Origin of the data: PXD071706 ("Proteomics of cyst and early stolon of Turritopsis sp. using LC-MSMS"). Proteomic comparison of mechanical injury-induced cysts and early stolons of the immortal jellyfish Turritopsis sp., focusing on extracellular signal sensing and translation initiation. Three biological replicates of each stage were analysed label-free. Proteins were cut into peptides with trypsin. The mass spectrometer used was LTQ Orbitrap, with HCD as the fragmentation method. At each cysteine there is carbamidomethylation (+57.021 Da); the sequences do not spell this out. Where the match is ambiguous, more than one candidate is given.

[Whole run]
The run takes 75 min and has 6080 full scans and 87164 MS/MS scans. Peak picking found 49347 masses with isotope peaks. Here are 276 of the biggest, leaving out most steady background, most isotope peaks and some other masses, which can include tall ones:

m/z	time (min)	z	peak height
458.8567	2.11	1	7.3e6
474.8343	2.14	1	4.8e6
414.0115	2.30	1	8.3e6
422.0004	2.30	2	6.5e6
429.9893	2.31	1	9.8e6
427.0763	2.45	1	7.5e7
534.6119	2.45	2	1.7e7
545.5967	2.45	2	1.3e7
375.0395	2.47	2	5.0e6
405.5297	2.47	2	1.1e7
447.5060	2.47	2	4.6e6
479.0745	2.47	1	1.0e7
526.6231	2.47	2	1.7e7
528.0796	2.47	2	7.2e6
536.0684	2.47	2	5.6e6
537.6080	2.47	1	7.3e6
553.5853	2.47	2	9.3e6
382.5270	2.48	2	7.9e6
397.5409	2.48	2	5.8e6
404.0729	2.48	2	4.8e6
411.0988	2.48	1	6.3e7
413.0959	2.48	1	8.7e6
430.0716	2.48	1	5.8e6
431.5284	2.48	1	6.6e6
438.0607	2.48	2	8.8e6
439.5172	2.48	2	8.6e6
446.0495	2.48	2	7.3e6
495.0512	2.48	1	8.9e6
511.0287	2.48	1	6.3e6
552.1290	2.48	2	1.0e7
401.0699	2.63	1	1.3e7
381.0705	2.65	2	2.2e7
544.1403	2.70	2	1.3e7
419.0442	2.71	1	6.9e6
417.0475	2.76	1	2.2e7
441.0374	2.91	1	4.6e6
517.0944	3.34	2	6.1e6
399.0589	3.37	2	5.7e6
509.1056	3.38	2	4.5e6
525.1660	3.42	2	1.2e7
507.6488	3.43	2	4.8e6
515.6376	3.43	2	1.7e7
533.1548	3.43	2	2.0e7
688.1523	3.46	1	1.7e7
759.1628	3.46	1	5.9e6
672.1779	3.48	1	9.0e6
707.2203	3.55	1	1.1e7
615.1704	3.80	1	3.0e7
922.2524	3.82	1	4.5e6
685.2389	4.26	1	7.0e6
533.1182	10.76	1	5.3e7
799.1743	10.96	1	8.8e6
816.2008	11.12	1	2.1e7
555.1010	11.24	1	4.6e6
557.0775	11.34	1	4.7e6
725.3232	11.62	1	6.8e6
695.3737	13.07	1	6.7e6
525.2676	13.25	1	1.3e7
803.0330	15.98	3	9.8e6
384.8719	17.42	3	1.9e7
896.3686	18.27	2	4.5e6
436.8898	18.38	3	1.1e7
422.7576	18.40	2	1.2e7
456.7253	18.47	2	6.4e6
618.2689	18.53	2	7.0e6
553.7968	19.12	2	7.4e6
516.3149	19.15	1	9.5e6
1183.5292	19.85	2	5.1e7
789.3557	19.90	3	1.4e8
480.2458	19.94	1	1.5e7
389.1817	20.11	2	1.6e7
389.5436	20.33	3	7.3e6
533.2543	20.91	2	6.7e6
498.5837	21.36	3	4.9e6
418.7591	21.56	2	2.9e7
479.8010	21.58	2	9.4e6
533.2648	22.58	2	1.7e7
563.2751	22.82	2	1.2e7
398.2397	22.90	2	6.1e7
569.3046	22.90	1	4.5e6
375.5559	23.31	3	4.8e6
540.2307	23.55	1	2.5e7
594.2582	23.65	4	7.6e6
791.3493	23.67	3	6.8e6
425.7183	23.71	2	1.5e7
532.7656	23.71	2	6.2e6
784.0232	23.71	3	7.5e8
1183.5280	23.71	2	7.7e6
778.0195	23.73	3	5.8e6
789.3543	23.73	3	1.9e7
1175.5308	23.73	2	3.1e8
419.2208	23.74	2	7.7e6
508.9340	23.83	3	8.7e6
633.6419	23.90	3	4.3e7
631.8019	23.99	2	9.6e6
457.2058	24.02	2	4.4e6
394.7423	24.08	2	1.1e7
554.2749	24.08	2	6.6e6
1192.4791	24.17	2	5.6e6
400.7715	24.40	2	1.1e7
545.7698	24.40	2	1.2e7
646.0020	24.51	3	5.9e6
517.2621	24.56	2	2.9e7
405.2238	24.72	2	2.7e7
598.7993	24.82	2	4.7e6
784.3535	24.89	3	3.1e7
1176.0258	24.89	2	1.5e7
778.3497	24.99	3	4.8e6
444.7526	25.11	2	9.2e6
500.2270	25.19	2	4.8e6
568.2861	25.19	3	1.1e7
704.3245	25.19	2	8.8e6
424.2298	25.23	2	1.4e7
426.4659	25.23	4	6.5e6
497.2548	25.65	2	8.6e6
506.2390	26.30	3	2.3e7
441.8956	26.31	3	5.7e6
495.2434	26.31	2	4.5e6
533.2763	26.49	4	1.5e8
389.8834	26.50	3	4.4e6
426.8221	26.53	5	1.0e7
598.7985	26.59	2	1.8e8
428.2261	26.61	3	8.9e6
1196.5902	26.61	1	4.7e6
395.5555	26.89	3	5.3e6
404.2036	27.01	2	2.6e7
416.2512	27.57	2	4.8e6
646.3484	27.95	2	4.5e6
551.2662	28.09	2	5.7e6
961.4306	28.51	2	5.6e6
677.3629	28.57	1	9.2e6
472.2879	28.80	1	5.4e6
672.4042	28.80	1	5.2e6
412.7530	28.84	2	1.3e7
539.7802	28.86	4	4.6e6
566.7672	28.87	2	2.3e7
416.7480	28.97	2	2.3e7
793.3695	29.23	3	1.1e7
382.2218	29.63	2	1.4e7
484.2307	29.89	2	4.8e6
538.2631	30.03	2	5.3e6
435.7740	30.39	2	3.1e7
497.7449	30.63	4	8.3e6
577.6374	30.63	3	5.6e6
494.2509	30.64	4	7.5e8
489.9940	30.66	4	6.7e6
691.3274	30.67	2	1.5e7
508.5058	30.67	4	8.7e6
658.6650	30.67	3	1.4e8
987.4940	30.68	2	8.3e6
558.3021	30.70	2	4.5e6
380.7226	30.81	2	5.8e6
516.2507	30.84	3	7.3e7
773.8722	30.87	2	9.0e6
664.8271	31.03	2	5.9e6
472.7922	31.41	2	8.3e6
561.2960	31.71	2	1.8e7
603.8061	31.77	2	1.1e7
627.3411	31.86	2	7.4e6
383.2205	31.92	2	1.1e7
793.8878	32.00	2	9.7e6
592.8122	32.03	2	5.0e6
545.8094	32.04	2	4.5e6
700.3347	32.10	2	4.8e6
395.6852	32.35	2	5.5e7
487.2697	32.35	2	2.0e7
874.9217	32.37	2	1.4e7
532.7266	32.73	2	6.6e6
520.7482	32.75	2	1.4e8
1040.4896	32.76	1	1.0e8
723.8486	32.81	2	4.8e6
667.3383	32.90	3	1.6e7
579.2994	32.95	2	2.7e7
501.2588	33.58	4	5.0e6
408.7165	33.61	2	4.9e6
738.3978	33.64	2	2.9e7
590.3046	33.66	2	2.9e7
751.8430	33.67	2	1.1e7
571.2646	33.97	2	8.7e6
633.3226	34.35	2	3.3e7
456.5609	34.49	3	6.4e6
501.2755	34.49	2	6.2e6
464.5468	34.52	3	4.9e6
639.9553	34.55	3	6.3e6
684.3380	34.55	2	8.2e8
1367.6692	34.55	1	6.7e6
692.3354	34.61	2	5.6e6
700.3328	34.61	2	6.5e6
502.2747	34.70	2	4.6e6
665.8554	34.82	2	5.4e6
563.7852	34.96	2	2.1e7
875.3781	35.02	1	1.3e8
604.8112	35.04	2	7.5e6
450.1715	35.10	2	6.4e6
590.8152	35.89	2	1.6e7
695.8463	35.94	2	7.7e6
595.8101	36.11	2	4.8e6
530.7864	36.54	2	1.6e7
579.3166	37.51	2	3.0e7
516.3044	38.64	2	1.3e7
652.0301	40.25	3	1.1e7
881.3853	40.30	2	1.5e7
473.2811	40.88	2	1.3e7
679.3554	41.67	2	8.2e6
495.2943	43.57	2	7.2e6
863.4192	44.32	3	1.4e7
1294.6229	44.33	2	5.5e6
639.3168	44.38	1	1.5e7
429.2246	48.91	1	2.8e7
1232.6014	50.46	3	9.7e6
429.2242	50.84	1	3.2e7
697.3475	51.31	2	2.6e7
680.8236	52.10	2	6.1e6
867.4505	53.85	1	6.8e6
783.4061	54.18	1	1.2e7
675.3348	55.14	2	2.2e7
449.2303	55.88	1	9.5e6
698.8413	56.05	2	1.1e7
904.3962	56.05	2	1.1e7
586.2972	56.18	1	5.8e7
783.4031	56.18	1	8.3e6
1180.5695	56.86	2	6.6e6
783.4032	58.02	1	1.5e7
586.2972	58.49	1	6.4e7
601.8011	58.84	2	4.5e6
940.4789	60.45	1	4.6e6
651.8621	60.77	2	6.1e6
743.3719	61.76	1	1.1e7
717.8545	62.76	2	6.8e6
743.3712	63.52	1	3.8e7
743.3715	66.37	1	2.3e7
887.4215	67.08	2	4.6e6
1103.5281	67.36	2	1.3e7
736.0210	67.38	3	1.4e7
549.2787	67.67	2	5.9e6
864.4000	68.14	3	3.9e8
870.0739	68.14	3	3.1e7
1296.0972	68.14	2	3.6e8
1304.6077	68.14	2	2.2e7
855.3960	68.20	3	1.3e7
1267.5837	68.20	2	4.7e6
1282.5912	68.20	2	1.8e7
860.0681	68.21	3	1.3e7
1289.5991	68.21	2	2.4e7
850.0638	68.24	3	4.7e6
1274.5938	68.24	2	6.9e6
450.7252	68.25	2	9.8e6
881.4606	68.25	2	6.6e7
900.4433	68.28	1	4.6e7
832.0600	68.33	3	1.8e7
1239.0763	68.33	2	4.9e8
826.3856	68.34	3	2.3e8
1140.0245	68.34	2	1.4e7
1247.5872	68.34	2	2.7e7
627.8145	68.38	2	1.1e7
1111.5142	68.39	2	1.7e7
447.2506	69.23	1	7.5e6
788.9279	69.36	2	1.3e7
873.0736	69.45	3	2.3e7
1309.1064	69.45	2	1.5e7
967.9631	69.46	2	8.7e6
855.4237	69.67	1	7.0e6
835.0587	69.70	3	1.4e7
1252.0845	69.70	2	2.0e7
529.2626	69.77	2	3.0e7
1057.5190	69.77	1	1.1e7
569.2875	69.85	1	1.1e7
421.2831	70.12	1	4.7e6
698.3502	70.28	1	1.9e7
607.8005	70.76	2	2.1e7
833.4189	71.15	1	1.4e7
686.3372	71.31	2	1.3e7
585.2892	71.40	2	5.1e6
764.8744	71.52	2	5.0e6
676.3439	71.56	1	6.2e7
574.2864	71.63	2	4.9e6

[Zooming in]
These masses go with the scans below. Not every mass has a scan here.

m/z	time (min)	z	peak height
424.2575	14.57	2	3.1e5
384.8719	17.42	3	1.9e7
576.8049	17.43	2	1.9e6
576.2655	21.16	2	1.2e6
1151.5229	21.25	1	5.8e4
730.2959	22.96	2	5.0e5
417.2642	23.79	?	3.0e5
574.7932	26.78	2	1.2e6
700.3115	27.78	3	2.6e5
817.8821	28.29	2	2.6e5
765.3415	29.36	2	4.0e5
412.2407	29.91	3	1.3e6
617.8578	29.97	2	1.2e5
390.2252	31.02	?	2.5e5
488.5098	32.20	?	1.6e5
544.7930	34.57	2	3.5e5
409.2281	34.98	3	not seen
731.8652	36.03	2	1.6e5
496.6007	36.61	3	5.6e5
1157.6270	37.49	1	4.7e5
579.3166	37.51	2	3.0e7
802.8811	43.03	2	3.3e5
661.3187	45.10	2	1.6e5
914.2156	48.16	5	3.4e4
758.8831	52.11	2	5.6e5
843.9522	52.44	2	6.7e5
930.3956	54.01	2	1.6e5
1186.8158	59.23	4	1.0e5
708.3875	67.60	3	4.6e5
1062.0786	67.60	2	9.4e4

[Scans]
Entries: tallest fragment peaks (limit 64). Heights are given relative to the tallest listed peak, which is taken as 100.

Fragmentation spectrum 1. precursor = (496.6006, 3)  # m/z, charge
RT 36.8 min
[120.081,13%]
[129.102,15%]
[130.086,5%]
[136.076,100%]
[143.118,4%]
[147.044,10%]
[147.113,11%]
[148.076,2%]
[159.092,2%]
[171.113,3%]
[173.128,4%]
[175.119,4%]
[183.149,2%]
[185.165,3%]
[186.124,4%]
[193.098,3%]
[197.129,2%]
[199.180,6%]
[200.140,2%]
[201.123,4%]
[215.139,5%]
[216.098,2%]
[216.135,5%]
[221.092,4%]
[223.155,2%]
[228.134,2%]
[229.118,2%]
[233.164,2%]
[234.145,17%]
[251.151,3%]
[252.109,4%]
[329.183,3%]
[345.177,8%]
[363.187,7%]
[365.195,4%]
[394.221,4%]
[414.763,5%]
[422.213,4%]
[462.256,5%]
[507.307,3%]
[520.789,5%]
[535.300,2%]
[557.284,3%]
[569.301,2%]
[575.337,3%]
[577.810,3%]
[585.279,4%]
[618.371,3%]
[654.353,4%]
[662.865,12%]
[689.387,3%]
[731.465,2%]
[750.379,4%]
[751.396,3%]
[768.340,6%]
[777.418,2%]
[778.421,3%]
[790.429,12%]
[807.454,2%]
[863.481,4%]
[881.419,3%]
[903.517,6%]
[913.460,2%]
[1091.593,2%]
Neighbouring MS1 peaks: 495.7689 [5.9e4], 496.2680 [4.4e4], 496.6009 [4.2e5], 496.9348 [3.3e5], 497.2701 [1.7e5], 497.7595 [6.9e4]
Assigned peaks:
  129.10 y1-H2O
  130.09 y1-NH3
  136.08 Imm-Y
  143.12 int GI-CO
  147.11 y1
  171.11 int GI
  193.10 a2
  197.13 int IT-H2O
  200.14 int IN-CO
  201.12 int VE-CO
  215.14 int IT
  216.10 int TN
  216.14 y2-H2O
  221.09 b2
  223.16 int HI-CO
  228.13 int IN
  229.12 int VE
  234.15 y2
  251.15 int HI
  252.11 int NH
  329.18 int ITN
  345.18 y3-H2O
  363.19 y3
  365.20 int INH
  422.21 int GINH
  462.26 y4
  520.79 y9 2+
  557.28 a5
  569.30 y10-NH3 2+
  575.34 y5
  577.81 y10 2+
  585.28 b5
  654.35 y12-NH3 2+
  662.87 y12 2+
  689.39 y6
  790.43 y7
  903.52 y8
  913.46 b8
Candidate: YGINHITNLVESK, 99%

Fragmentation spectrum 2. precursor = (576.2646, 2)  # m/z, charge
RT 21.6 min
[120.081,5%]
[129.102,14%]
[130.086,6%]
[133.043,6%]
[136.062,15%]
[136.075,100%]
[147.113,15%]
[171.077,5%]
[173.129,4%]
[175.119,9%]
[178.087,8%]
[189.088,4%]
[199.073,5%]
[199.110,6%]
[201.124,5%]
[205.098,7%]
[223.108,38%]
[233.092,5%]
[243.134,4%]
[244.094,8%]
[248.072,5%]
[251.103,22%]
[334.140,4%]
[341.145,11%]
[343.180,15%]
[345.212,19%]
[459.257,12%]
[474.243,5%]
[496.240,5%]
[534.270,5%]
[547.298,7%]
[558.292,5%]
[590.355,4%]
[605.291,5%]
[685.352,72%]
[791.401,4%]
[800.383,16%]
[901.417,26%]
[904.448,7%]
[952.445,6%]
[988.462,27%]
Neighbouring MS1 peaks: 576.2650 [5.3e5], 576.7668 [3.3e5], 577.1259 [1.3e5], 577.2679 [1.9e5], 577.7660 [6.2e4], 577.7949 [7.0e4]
Assigned peaks:
  129.10 y1-H2O
  130.09 y1-NH3
  136.08 Imm-Y
  147.11 y1
  171.08 int ST-H2O
  189.09 int ST
  223.11 a2
  233.09 b2-H2O
  244.09 int EN
  251.10 b2
  334.14 b3-H2O
  341.15 int PEN
  343.18 y6 2+
  345.21 y3
  459.26 y4
  685.35 y6
  800.38 y7
  988.46 y9
Candidate: YSTDPENPTK, 99%

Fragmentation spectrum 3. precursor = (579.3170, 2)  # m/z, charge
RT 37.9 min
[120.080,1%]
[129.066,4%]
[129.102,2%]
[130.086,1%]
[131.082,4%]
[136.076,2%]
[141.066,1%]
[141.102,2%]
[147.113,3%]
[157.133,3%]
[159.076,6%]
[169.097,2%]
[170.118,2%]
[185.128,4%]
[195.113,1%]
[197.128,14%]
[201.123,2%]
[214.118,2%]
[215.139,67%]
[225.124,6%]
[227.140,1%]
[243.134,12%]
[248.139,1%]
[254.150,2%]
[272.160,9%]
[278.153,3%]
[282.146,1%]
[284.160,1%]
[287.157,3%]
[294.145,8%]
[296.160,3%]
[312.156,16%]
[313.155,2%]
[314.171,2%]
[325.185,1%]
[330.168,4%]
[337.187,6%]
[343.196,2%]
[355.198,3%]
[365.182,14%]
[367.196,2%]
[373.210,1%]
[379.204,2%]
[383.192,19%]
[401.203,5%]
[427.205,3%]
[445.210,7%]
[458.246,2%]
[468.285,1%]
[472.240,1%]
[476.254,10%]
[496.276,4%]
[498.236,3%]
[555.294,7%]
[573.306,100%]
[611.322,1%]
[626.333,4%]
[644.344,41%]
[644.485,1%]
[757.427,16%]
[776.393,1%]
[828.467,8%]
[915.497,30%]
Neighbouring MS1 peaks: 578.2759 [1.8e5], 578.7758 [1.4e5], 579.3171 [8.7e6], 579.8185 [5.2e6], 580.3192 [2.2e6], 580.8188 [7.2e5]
Assigned peaks:
  129.10 y1-H2O
  130.09 y1-NH3
  131.08 int SA-CO
  141.07 int SA-H2O
  141.10 int AP-CO
  147.11 y1
  157.13 int AL-CO
  159.08 int SA
  169.10 int AP
  185.13 int AL
  195.11 int PP
  201.12 int IS
  215.14 a2
  225.12 b2-H2O
  243.13 b2
  254.15 int ISA-H2O
  272.16 int ISA
  278.15 y2
  287.16 y5 2+
  296.16 int PPT
  312.16 b3-H2O
  330.17 b3
  343.20 int SALA
  367.20 int APPT
  373.21 a4
  379.20 y3
  383.19 b4-H2O
  401.20 b4
  427.21 int PPTM
  458.25 y4-H2O
  476.25 y4
  496.28 b5-H2O
  555.29 y5-H2O
  573.31 y5
  626.33 y6-H2O
  644.34 y6
  757.43 y7
  828.47 y8
  915.50 y9
Candidate: EISALAPPTMK, 99%

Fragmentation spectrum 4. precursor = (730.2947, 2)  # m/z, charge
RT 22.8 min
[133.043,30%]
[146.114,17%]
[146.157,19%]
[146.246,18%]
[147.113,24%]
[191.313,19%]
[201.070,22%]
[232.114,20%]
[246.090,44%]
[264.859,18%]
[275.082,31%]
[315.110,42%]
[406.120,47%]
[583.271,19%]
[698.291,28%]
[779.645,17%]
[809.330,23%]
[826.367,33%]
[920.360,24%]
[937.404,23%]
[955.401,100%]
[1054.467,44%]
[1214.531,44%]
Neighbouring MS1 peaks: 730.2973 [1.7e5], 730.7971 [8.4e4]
Assigned peaks:
  133.04 Imm-C(cam)
  147.11 y1
  246.09 b2
  275.08 int NC
  406.12 b3
  583.27 y5
  698.29 y6
  809.33 y7-NH3
  955.40 y8
  1054.47 y9
Candidate: MNCVEQDDGTYK, 99%

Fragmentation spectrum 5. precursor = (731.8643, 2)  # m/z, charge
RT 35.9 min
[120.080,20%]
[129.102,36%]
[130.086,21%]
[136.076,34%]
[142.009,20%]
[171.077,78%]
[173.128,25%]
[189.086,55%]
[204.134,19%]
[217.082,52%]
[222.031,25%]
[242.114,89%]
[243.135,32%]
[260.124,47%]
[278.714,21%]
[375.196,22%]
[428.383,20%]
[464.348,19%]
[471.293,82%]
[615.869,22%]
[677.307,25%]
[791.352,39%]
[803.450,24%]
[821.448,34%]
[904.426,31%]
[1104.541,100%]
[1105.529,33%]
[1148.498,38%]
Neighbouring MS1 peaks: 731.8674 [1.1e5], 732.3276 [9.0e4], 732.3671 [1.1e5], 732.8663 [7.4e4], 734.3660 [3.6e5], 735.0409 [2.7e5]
Assigned peaks:
  120.08 Imm-F
  129.10 y1-H2O
  130.09 y1-NH3
  171.08 b2-H2O
  189.09 b2
  242.11 b3-H2O
  260.12 b3
  471.29 y4
  803.45 y8
  1104.54 y11
Candidate: STAVGDEGGFAPNLK, 90%

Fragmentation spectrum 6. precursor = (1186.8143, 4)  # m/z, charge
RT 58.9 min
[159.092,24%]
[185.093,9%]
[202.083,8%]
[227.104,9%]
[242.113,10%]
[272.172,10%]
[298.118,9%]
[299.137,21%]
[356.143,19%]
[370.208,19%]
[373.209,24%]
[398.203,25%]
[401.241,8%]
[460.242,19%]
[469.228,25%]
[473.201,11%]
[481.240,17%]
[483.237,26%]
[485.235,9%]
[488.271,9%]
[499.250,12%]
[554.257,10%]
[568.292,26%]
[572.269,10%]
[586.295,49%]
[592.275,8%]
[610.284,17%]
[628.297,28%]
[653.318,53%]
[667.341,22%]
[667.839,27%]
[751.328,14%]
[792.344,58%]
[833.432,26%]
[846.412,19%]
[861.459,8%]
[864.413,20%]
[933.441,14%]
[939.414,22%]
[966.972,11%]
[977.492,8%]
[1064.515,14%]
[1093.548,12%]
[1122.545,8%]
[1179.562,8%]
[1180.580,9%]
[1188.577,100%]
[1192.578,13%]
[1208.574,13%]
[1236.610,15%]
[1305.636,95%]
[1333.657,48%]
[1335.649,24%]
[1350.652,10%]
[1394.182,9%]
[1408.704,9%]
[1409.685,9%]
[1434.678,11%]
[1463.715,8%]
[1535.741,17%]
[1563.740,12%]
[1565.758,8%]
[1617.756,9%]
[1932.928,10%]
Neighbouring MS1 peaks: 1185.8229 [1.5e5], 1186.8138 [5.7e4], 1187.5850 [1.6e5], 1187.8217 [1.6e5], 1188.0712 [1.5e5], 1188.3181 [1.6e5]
Assigned peaks:
  481.24 y8 2+
  610.28 y10-H2O 2+
  628.30 b11 2+
  1350.65 y11
  1617.76 y14-H2O
Candidate: HHFEGGKSVFELSTQHHHDHLVCLDCGEVIEFSDDVIEQR as its M+1 isotope, 40% or SESEVYGRPPHAEDQSFLDFSAQDEEIVFPGRARVSGYASSVK, 10%
More than one peptide fits the precursor and some of the fragments.

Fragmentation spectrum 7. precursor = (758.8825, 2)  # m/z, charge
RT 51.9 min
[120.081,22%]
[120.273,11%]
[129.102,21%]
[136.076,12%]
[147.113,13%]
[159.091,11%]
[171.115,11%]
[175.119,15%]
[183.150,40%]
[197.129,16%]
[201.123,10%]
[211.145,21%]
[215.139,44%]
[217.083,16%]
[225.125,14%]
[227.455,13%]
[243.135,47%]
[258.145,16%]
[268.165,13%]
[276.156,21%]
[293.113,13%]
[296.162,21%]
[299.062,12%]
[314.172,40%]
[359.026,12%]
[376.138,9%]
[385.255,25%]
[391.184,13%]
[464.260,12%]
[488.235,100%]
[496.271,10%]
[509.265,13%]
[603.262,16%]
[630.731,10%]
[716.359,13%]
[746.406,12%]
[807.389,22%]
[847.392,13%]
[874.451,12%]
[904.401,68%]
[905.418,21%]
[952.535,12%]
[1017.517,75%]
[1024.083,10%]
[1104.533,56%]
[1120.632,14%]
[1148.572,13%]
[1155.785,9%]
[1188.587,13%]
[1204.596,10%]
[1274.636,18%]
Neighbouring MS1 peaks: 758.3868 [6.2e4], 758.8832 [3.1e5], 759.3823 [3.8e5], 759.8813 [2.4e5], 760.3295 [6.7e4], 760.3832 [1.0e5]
Assigned peaks:
  129.10 y1-H2O
  147.11 y1
  171.12 int AV
  201.12 int SL
  215.14 a2
  225.13 b2-H2O
  243.14 b2
  258.15 y2-H2O
  276.16 y2
  296.16 b3-H2O
  314.17 b3
  391.18 y3
  488.24 y4
  603.26 y5
  716.36 y6
  847.39 y7
  904.40 y8
  1104.53 y10
  1274.64 y12
Candidate: EIAVSLGMLDPDEK, 99%

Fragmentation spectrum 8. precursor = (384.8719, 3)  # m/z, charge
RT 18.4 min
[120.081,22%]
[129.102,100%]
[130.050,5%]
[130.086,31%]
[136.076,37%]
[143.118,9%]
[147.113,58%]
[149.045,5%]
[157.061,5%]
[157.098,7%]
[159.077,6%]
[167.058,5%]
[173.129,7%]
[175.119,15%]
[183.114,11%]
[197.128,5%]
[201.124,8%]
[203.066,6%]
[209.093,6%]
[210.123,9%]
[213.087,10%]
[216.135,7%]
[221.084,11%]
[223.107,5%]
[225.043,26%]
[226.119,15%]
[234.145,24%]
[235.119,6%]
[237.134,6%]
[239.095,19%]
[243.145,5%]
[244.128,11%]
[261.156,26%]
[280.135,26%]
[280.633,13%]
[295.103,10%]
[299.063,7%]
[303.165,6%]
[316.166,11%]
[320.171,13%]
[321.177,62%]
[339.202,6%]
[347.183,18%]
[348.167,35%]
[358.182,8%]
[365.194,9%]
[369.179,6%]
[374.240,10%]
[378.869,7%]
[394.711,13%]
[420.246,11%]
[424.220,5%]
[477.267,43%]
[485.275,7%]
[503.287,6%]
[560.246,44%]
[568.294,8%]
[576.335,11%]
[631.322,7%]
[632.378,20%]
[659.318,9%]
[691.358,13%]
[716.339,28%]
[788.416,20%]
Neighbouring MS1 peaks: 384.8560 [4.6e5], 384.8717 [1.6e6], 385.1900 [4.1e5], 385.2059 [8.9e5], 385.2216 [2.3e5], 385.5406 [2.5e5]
Assigned peaks:
  129.10 y1-H2O
  130.09 y1-NH3
  147.11 y1
  157.10 int VG
  210.12 b2-H2O
  213.09 int PD
  216.14 y2-H2O
  226.12 int GVS-H2O
  234.15 y2
  235.12 int HP
  237.13 int VH
  244.13 int GVS
  280.14 b5-H2O 2+
  303.17 y3-H2O
  321.18 y3
  347.18 b3-H2O
  348.17 b3-NH3
  358.18 b7-H2O 2+
  365.19 b3
  369.18 int PDVG
  378.87 prec-H2O 3+
  394.71 y8 2+
  420.25 y4
  477.27 y5
  560.25 b5-NH3
  576.34 y6
  659.32 b6-NH3
  691.36 y7
  716.34 b7-NH3
  788.42 y8
Candidate: QVHPDVGVSSK, 99%

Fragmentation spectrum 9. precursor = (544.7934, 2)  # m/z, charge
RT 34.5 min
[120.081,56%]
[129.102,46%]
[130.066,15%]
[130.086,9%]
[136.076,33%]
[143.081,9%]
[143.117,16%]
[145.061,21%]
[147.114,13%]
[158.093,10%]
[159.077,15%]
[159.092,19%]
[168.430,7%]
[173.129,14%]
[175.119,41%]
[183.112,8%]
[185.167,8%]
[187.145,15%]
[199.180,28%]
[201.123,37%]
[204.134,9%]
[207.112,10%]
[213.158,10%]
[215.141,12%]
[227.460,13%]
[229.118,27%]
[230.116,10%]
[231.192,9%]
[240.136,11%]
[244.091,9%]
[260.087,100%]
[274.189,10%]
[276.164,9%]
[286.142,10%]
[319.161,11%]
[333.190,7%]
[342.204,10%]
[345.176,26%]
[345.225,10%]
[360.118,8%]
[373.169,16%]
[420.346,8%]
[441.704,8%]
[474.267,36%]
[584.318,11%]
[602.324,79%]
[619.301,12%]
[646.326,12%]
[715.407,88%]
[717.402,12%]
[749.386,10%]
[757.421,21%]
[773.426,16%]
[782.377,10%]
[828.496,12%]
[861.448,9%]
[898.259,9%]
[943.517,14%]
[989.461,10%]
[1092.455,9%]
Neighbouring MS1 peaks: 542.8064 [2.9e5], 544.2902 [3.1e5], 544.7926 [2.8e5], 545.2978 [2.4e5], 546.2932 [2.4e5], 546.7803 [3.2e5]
Assigned peaks:
  145.06 b2
  158.09 y1-NH3
  175.12 y1
  260.09 b3
  274.19 y2
  286.14 int GDI
  342.20 int DIL
  345.18 a4
  345.23 y3
  373.17 b4
  474.27 y4
  584.32 y5-H2O
  602.32 y5
  715.41 y6
  828.50 y7
  943.52 y8
Candidate: SGDILQEAVR as its M+1 isotope, 99%

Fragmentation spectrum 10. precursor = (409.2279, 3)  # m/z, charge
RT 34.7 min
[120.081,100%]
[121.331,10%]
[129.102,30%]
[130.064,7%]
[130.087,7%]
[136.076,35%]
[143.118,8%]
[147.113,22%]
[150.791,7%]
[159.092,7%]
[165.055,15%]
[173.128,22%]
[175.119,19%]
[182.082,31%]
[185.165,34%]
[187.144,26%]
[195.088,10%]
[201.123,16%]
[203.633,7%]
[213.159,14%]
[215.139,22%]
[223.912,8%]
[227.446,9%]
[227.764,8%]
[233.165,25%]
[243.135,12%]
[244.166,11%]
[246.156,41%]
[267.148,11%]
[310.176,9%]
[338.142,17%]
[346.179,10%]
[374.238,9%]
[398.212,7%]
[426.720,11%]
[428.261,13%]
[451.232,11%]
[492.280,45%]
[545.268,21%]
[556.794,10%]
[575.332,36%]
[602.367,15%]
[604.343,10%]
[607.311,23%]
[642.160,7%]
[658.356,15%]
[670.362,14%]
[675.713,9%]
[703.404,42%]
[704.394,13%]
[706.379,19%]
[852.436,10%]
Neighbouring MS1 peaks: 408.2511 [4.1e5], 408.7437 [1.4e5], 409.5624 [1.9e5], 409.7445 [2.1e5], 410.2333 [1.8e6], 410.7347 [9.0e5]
Assigned peaks:
  120.08 Imm-F
  175.12 y1
  233.17 a2
  246.16 y2
  374.24 b3
  398.21 y7 2+
  426.72 y8 2+
  545.27 y5
  556.79 y10 2+
  658.36 y6
  852.44 y8
Candidate: LFIGHLSPDAR, 99%

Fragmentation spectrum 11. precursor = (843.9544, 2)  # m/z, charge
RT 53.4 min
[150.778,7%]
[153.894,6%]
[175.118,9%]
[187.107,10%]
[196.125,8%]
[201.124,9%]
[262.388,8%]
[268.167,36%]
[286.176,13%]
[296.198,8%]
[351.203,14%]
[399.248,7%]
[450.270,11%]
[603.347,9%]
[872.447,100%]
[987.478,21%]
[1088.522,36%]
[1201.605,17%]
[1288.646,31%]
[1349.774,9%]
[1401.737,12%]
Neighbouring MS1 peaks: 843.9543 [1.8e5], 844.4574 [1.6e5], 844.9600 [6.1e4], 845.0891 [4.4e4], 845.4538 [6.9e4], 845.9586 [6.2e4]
Assigned peaks:
  175.12 y1
  187.11 b2
  201.12 int SL
  268.17 b3-H2O
  286.18 b3
  872.45 y7
  1088.52 y9
  1201.61 y10
  1401.74 y12
Candidate: SVVSLLSESYNPHVR, 85%

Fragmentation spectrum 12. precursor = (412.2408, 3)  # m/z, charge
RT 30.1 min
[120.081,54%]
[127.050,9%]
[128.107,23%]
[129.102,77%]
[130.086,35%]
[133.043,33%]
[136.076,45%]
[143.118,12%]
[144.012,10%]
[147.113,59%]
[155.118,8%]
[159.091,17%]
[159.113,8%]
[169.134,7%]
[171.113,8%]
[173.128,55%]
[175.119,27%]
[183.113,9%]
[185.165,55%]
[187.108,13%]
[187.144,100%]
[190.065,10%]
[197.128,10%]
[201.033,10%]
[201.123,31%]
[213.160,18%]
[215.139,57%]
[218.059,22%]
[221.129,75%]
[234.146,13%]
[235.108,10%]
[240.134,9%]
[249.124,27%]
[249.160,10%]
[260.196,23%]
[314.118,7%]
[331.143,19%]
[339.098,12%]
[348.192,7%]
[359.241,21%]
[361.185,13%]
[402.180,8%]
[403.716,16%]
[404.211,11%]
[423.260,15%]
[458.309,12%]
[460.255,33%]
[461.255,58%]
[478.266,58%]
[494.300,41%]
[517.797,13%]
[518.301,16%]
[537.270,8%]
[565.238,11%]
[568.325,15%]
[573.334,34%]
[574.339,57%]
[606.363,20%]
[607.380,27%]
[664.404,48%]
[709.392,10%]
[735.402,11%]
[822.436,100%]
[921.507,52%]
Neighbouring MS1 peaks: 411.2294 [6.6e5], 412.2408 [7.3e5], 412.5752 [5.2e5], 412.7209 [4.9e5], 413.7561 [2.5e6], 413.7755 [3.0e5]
Assigned peaks:
  120.08 Imm-F
  129.10 y1-H2O
  130.09 y1-NH3
  147.11 y1
  173.13 a2
  183.11 b2-H2O
  201.12 b2
  234.15 y2
  460.26 y4-H2O
  461.26 y8 2+
  478.27 y4
  517.80 y9 2+
  518.30 y9 2+ iso1
  606.36 y5
  735.40 y6
  822.44 y7
  921.51 y8
Candidate: ISLVSEKPFSK, 99%

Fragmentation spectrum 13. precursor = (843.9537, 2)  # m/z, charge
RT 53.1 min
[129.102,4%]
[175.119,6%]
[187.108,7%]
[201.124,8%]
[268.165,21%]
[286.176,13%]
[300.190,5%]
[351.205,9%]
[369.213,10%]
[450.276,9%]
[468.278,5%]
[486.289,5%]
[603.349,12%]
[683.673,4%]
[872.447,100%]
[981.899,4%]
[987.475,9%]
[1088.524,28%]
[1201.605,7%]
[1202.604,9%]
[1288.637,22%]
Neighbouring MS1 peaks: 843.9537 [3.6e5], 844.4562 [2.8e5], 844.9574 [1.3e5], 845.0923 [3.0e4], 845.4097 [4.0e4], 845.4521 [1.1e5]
Same precursor as scan 11 and at about the same time. Shared peaks include that scan's b2, b3, y1, y7, y9 and y10.
Assigned peaks:
  175.12 y1
  187.11 b2
  201.12 int SL
  268.17 b3-H2O
  286.18 b3
  300.19 int VSL
  468.28 b5-H2O
  486.29 b5
  872.45 y7
  1088.52 y9
  1201.61 y10
  1202.60 y10 iso1
Candidate: SVVSLLSESYNPHVR, 85%

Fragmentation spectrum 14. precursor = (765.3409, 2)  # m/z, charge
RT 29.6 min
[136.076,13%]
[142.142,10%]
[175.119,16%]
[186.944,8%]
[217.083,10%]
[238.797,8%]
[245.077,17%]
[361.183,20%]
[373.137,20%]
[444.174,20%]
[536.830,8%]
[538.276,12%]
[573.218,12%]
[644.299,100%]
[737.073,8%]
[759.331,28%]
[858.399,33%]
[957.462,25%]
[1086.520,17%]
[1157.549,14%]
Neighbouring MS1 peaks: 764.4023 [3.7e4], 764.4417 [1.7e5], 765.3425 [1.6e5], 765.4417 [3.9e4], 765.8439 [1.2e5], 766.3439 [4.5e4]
Assigned peaks:
  175.12 y1
  217.08 a2
  245.08 b2
  361.18 y3
  373.14 b3
  444.17 b4
  573.22 b5
  644.30 y6
  759.33 y7
  858.40 y8
  957.46 y9
  1086.52 y10
  1157.55 y11
Candidate: DEQAEVVDPADGER, 99%

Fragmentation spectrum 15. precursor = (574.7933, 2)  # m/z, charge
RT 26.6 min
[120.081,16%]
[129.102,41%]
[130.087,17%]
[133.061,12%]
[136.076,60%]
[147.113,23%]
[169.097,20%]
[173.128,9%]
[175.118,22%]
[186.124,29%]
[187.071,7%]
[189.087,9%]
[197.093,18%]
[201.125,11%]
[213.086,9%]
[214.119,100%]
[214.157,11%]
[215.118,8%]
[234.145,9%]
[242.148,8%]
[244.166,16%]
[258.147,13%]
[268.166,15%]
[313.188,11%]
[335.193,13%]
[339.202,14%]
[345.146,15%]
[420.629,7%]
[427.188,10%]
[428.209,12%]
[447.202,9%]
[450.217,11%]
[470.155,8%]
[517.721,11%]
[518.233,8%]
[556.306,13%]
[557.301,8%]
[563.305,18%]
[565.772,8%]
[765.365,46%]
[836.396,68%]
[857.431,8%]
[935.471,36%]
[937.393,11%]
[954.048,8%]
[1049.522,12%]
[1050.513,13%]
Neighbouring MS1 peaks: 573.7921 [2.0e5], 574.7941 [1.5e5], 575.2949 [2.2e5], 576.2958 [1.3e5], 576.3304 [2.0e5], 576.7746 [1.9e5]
Assigned peaks: none made
Candidate: not identified

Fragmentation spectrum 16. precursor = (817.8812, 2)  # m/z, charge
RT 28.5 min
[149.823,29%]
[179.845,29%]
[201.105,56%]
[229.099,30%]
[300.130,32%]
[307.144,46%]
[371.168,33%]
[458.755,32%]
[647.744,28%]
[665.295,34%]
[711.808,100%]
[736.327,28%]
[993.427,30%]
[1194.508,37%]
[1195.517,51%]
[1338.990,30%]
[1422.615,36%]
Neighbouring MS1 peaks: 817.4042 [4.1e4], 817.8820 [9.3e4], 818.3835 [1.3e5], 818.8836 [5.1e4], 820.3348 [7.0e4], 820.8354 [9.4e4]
Assigned peaks:
  201.11 int PM-CO
  229.10 int PM
  307.14 y2
  711.81 y14 2+
  736.33 y7
  993.43 y10
  1194.51 y12
  1195.52 y12 iso1
  1422.62 y14
Candidate: VLPMNSGAEGGE(+14.02)TACK, 30%

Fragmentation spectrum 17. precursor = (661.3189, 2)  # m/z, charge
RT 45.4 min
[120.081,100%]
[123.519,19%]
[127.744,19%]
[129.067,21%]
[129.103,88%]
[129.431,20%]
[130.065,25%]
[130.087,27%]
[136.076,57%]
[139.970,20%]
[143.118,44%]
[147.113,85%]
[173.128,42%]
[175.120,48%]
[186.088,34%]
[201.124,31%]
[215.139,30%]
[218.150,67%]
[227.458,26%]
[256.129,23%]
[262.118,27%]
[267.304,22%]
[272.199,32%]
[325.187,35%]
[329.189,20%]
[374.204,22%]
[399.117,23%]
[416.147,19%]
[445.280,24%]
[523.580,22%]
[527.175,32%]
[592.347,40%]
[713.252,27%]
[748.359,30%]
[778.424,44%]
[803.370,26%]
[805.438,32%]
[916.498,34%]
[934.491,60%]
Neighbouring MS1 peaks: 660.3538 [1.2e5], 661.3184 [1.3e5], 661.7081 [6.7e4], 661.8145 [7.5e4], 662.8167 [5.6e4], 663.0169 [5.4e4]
Assigned peaks:
  120.08 Imm-F
  129.10 y1-H2O
  130.09 y1-NH3
  147.11 y1
  186.09 b2
  201.12 y2-NH3
  218.15 y2
  399.12 b4-NH3
  416.15 b4
  445.28 y4
  527.18 b5-NH3
  592.35 y5
  713.25 b6-NH3
  778.42 y6
Candidate: QGDDQWFNIAK, 90%

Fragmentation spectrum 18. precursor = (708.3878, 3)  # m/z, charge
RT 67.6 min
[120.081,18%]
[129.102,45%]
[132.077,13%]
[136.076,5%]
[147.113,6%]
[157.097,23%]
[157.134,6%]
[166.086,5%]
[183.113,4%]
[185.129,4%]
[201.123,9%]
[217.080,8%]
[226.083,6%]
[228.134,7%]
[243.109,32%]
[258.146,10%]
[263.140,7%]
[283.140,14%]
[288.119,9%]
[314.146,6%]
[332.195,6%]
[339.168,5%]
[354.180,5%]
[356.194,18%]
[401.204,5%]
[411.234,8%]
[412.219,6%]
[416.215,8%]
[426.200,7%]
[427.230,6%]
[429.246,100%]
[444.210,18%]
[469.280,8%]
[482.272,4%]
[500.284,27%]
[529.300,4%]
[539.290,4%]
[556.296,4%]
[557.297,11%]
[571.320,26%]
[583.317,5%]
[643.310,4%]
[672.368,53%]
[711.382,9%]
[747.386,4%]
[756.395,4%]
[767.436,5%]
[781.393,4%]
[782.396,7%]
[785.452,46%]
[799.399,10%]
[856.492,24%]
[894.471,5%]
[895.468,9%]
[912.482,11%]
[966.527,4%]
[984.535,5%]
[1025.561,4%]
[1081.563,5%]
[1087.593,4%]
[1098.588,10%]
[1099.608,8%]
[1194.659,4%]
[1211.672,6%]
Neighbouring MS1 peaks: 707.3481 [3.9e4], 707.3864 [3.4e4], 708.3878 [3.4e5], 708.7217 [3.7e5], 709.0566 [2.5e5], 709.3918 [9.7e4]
Assigned peaks:
  129.10 a2
  147.11 y1
  157.10 b2
  157.13 int AI-CO
  183.11 int VT-H2O
  185.13 int AI
  201.12 int VT
  228.13 int IN
  243.11 int NQ
  258.15 b3
  283.14 int PGQ
  288.12 int TDA
  314.15 int NQA
  332.20 y3
  354.18 int APGQ
  356.19 int INQ
  401.20 int TDAI
  411.23 y4-H2O
  412.22 y4-NH3
  416.22 a5
  426.20 b5-H2O
  427.23 int AINQ
  429.25 y4
  444.21 b5
  469.28 int INQL
  500.28 y5
  529.30 a6
  539.29 b6-H2O
  557.30 b6
  571.32 y6
  672.37 y7
  767.44 y8-H2O
  781.39 b8-H2O
  785.45 y8
  799.40 b8
  856.49 y9
  894.47 b9-H2O
  895.47 b9-NH3
  912.48 b9
  966.53 y10-H2O
  984.54 y10
  1025.56 b10
  1081.56 y11-NH3
  1098.59 y11
  1194.66 y12-NH3
  1211.67 y12
Candidate: GVTDAINQLLNQALTAAPGQK, 99%

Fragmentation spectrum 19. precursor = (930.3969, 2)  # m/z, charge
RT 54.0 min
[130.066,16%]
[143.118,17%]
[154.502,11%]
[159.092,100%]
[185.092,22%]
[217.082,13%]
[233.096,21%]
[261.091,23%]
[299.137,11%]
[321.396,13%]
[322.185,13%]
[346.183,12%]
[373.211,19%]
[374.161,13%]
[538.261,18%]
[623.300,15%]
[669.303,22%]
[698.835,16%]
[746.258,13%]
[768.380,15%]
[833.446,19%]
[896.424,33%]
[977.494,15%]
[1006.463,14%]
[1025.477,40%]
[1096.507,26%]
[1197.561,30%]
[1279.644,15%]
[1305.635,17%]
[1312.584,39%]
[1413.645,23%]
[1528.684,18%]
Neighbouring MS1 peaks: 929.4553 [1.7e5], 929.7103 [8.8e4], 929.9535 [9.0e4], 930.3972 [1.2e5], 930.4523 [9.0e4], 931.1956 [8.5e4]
Assigned peaks: none made
Candidate: no confident match

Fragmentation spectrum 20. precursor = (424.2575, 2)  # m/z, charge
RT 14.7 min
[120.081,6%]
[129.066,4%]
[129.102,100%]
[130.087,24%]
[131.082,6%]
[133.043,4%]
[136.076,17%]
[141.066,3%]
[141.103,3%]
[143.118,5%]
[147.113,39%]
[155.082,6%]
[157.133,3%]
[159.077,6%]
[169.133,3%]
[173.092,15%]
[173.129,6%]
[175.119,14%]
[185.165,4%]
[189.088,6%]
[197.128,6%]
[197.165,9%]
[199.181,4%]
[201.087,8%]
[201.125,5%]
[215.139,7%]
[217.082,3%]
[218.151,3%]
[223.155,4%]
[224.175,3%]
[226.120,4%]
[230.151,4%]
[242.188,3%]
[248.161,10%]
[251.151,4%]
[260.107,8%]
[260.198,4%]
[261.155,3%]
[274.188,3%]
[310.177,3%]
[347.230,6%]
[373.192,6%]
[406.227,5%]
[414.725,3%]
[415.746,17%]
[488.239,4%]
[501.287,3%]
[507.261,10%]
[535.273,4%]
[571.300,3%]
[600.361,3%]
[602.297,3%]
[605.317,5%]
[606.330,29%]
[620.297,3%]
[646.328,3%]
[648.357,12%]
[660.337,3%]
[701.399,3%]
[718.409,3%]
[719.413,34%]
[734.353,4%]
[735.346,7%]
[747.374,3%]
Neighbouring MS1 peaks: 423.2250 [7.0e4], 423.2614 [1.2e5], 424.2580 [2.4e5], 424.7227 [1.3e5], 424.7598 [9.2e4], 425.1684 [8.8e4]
Assigned peaks:
  129.10 y1-H2O
  130.09 y1-NH3
  133.04 Imm-C(cam)
  147.11 y1
  224.18 b2-H2O
  230.15 y2-H2O
  242.19 b2
  248.16 y2
  251.15 b4 2+
  347.23 y3
  373.19 int LVC
  415.75 prec-NH3 2+
  501.29 b4
  507.26 y4
  600.36 b5
  606.33 y5
  701.40 b6
  719.41 y6
Candidate: KLVCVTK, 90%

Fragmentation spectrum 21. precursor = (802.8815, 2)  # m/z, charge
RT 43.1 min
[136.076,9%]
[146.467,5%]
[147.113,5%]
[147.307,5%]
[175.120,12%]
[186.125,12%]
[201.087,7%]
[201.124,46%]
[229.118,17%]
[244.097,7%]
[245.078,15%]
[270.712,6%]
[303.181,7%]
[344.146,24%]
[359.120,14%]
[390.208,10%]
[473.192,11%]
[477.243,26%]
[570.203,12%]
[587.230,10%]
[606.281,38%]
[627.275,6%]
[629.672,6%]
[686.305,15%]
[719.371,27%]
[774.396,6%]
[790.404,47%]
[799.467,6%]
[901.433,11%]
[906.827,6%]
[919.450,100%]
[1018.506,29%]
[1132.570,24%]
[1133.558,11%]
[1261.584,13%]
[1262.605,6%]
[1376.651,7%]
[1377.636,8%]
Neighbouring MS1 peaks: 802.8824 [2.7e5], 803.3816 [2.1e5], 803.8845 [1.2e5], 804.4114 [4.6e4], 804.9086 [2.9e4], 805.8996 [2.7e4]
Assigned peaks:
  175.12 y1
  201.12 a2
  229.12 b2
  303.18 y2
  344.15 b3
  359.12 int DEN
  473.19 b4
  570.20 b5-NH3
  587.23 b5
  774.40 y7
  1018.51 y9
  1132.57 y10
  1261.58 y11
  1376.65 y12
Candidate: DLDENTE(+14.02)ALESAQR, 45% or DLDENTEALE(+14.02)SAQR, 40%
Localization is not certain.

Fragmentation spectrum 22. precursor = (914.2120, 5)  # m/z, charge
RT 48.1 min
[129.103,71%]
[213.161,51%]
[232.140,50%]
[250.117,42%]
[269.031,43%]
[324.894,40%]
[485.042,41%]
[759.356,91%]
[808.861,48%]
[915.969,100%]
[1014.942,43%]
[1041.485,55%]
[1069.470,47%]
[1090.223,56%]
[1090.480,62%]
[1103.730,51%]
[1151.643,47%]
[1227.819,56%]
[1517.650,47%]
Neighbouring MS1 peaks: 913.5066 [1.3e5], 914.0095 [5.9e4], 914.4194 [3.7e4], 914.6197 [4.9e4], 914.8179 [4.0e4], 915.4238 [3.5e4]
Assigned peaks:
  232.14 y2
  1041.49 y8
  1069.47 b9
Candidate: TFCGTPEYLAPEVLEDN(+0.98)DYGHAVDWWGFGVVLYEMLCGR, 40% or TFCGTPEYLAPEVLEDNDYGHAVDWWGFGVVLYEMLCGR as its M+1 isotope, 20%
Deamidation and a 13C precursor both add about 1 Da.

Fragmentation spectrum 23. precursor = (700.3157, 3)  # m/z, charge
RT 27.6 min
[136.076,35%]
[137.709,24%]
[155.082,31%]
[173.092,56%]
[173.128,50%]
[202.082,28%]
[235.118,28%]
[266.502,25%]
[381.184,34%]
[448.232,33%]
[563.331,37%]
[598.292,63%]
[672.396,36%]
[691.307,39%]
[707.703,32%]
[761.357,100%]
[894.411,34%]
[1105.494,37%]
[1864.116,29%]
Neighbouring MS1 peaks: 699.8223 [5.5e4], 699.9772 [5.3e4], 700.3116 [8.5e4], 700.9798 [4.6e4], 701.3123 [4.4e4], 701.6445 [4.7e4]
Assigned peaks:
  136.08 Imm-Y
  155.08 b2
  691.31 y5
  761.36 b14 2+
Candidate: GPEDVAKM(+15.99)GITEYNNQCR as its M+1 isotope, 25%

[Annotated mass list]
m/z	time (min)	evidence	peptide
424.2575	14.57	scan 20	KLVCVTK
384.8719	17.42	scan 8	QVHPDVGVSSK
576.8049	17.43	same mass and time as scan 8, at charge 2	QVHPDVGVSSK
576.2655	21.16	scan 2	YSTDPENPTK
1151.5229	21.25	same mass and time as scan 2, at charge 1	YSTDPENPTK
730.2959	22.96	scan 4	MNCVEQDDGTYK
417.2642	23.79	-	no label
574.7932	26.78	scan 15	no label
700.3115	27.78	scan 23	GPEDVAKM(+15.99)GITEYNNQCR as its M+1 isotope (only a guess)
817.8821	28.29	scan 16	VLPMNSGAEGGE(+14.02)TACK (only a guess)
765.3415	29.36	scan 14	DEQAEVVDPADGER
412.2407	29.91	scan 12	ISLVSEKPFSK
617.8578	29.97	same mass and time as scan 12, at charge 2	ISLVSEKPFSK
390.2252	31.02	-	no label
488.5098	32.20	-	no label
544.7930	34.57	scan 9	SGDILQEAVR as its M+1 isotope
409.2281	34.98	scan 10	LFIGHLSPDAR
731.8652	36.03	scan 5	STAVGDEGGFAPNLK
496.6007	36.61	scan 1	YGINHITNLVESK
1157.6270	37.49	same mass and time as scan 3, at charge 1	EISALAPPTMK
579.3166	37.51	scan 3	EISALAPPTMK
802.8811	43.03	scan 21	DLDENTE(+14.02)ALESAQR (site uncertain)
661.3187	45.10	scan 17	QGDDQWFNIAK
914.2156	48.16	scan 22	TFCGTPEYLAPEVLEDN(+0.98)DYGHAVDWWGFGVVLYEMLCGR (only a guess)
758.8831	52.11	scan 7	EIAVSLGMLDPDEK
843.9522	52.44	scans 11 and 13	SVVSLLSESYNPHVR
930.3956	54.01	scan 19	no label
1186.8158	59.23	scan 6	HHFEGGKSVFELSTQHHHDHLVCLDCGEVIEFSDDVIEQR as its M+1 isotope (only a guess)
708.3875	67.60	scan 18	GVTDAINQLLNQALTAAPGQK
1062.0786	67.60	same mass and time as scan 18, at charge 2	GVTDAINQLLNQALTAAPGQK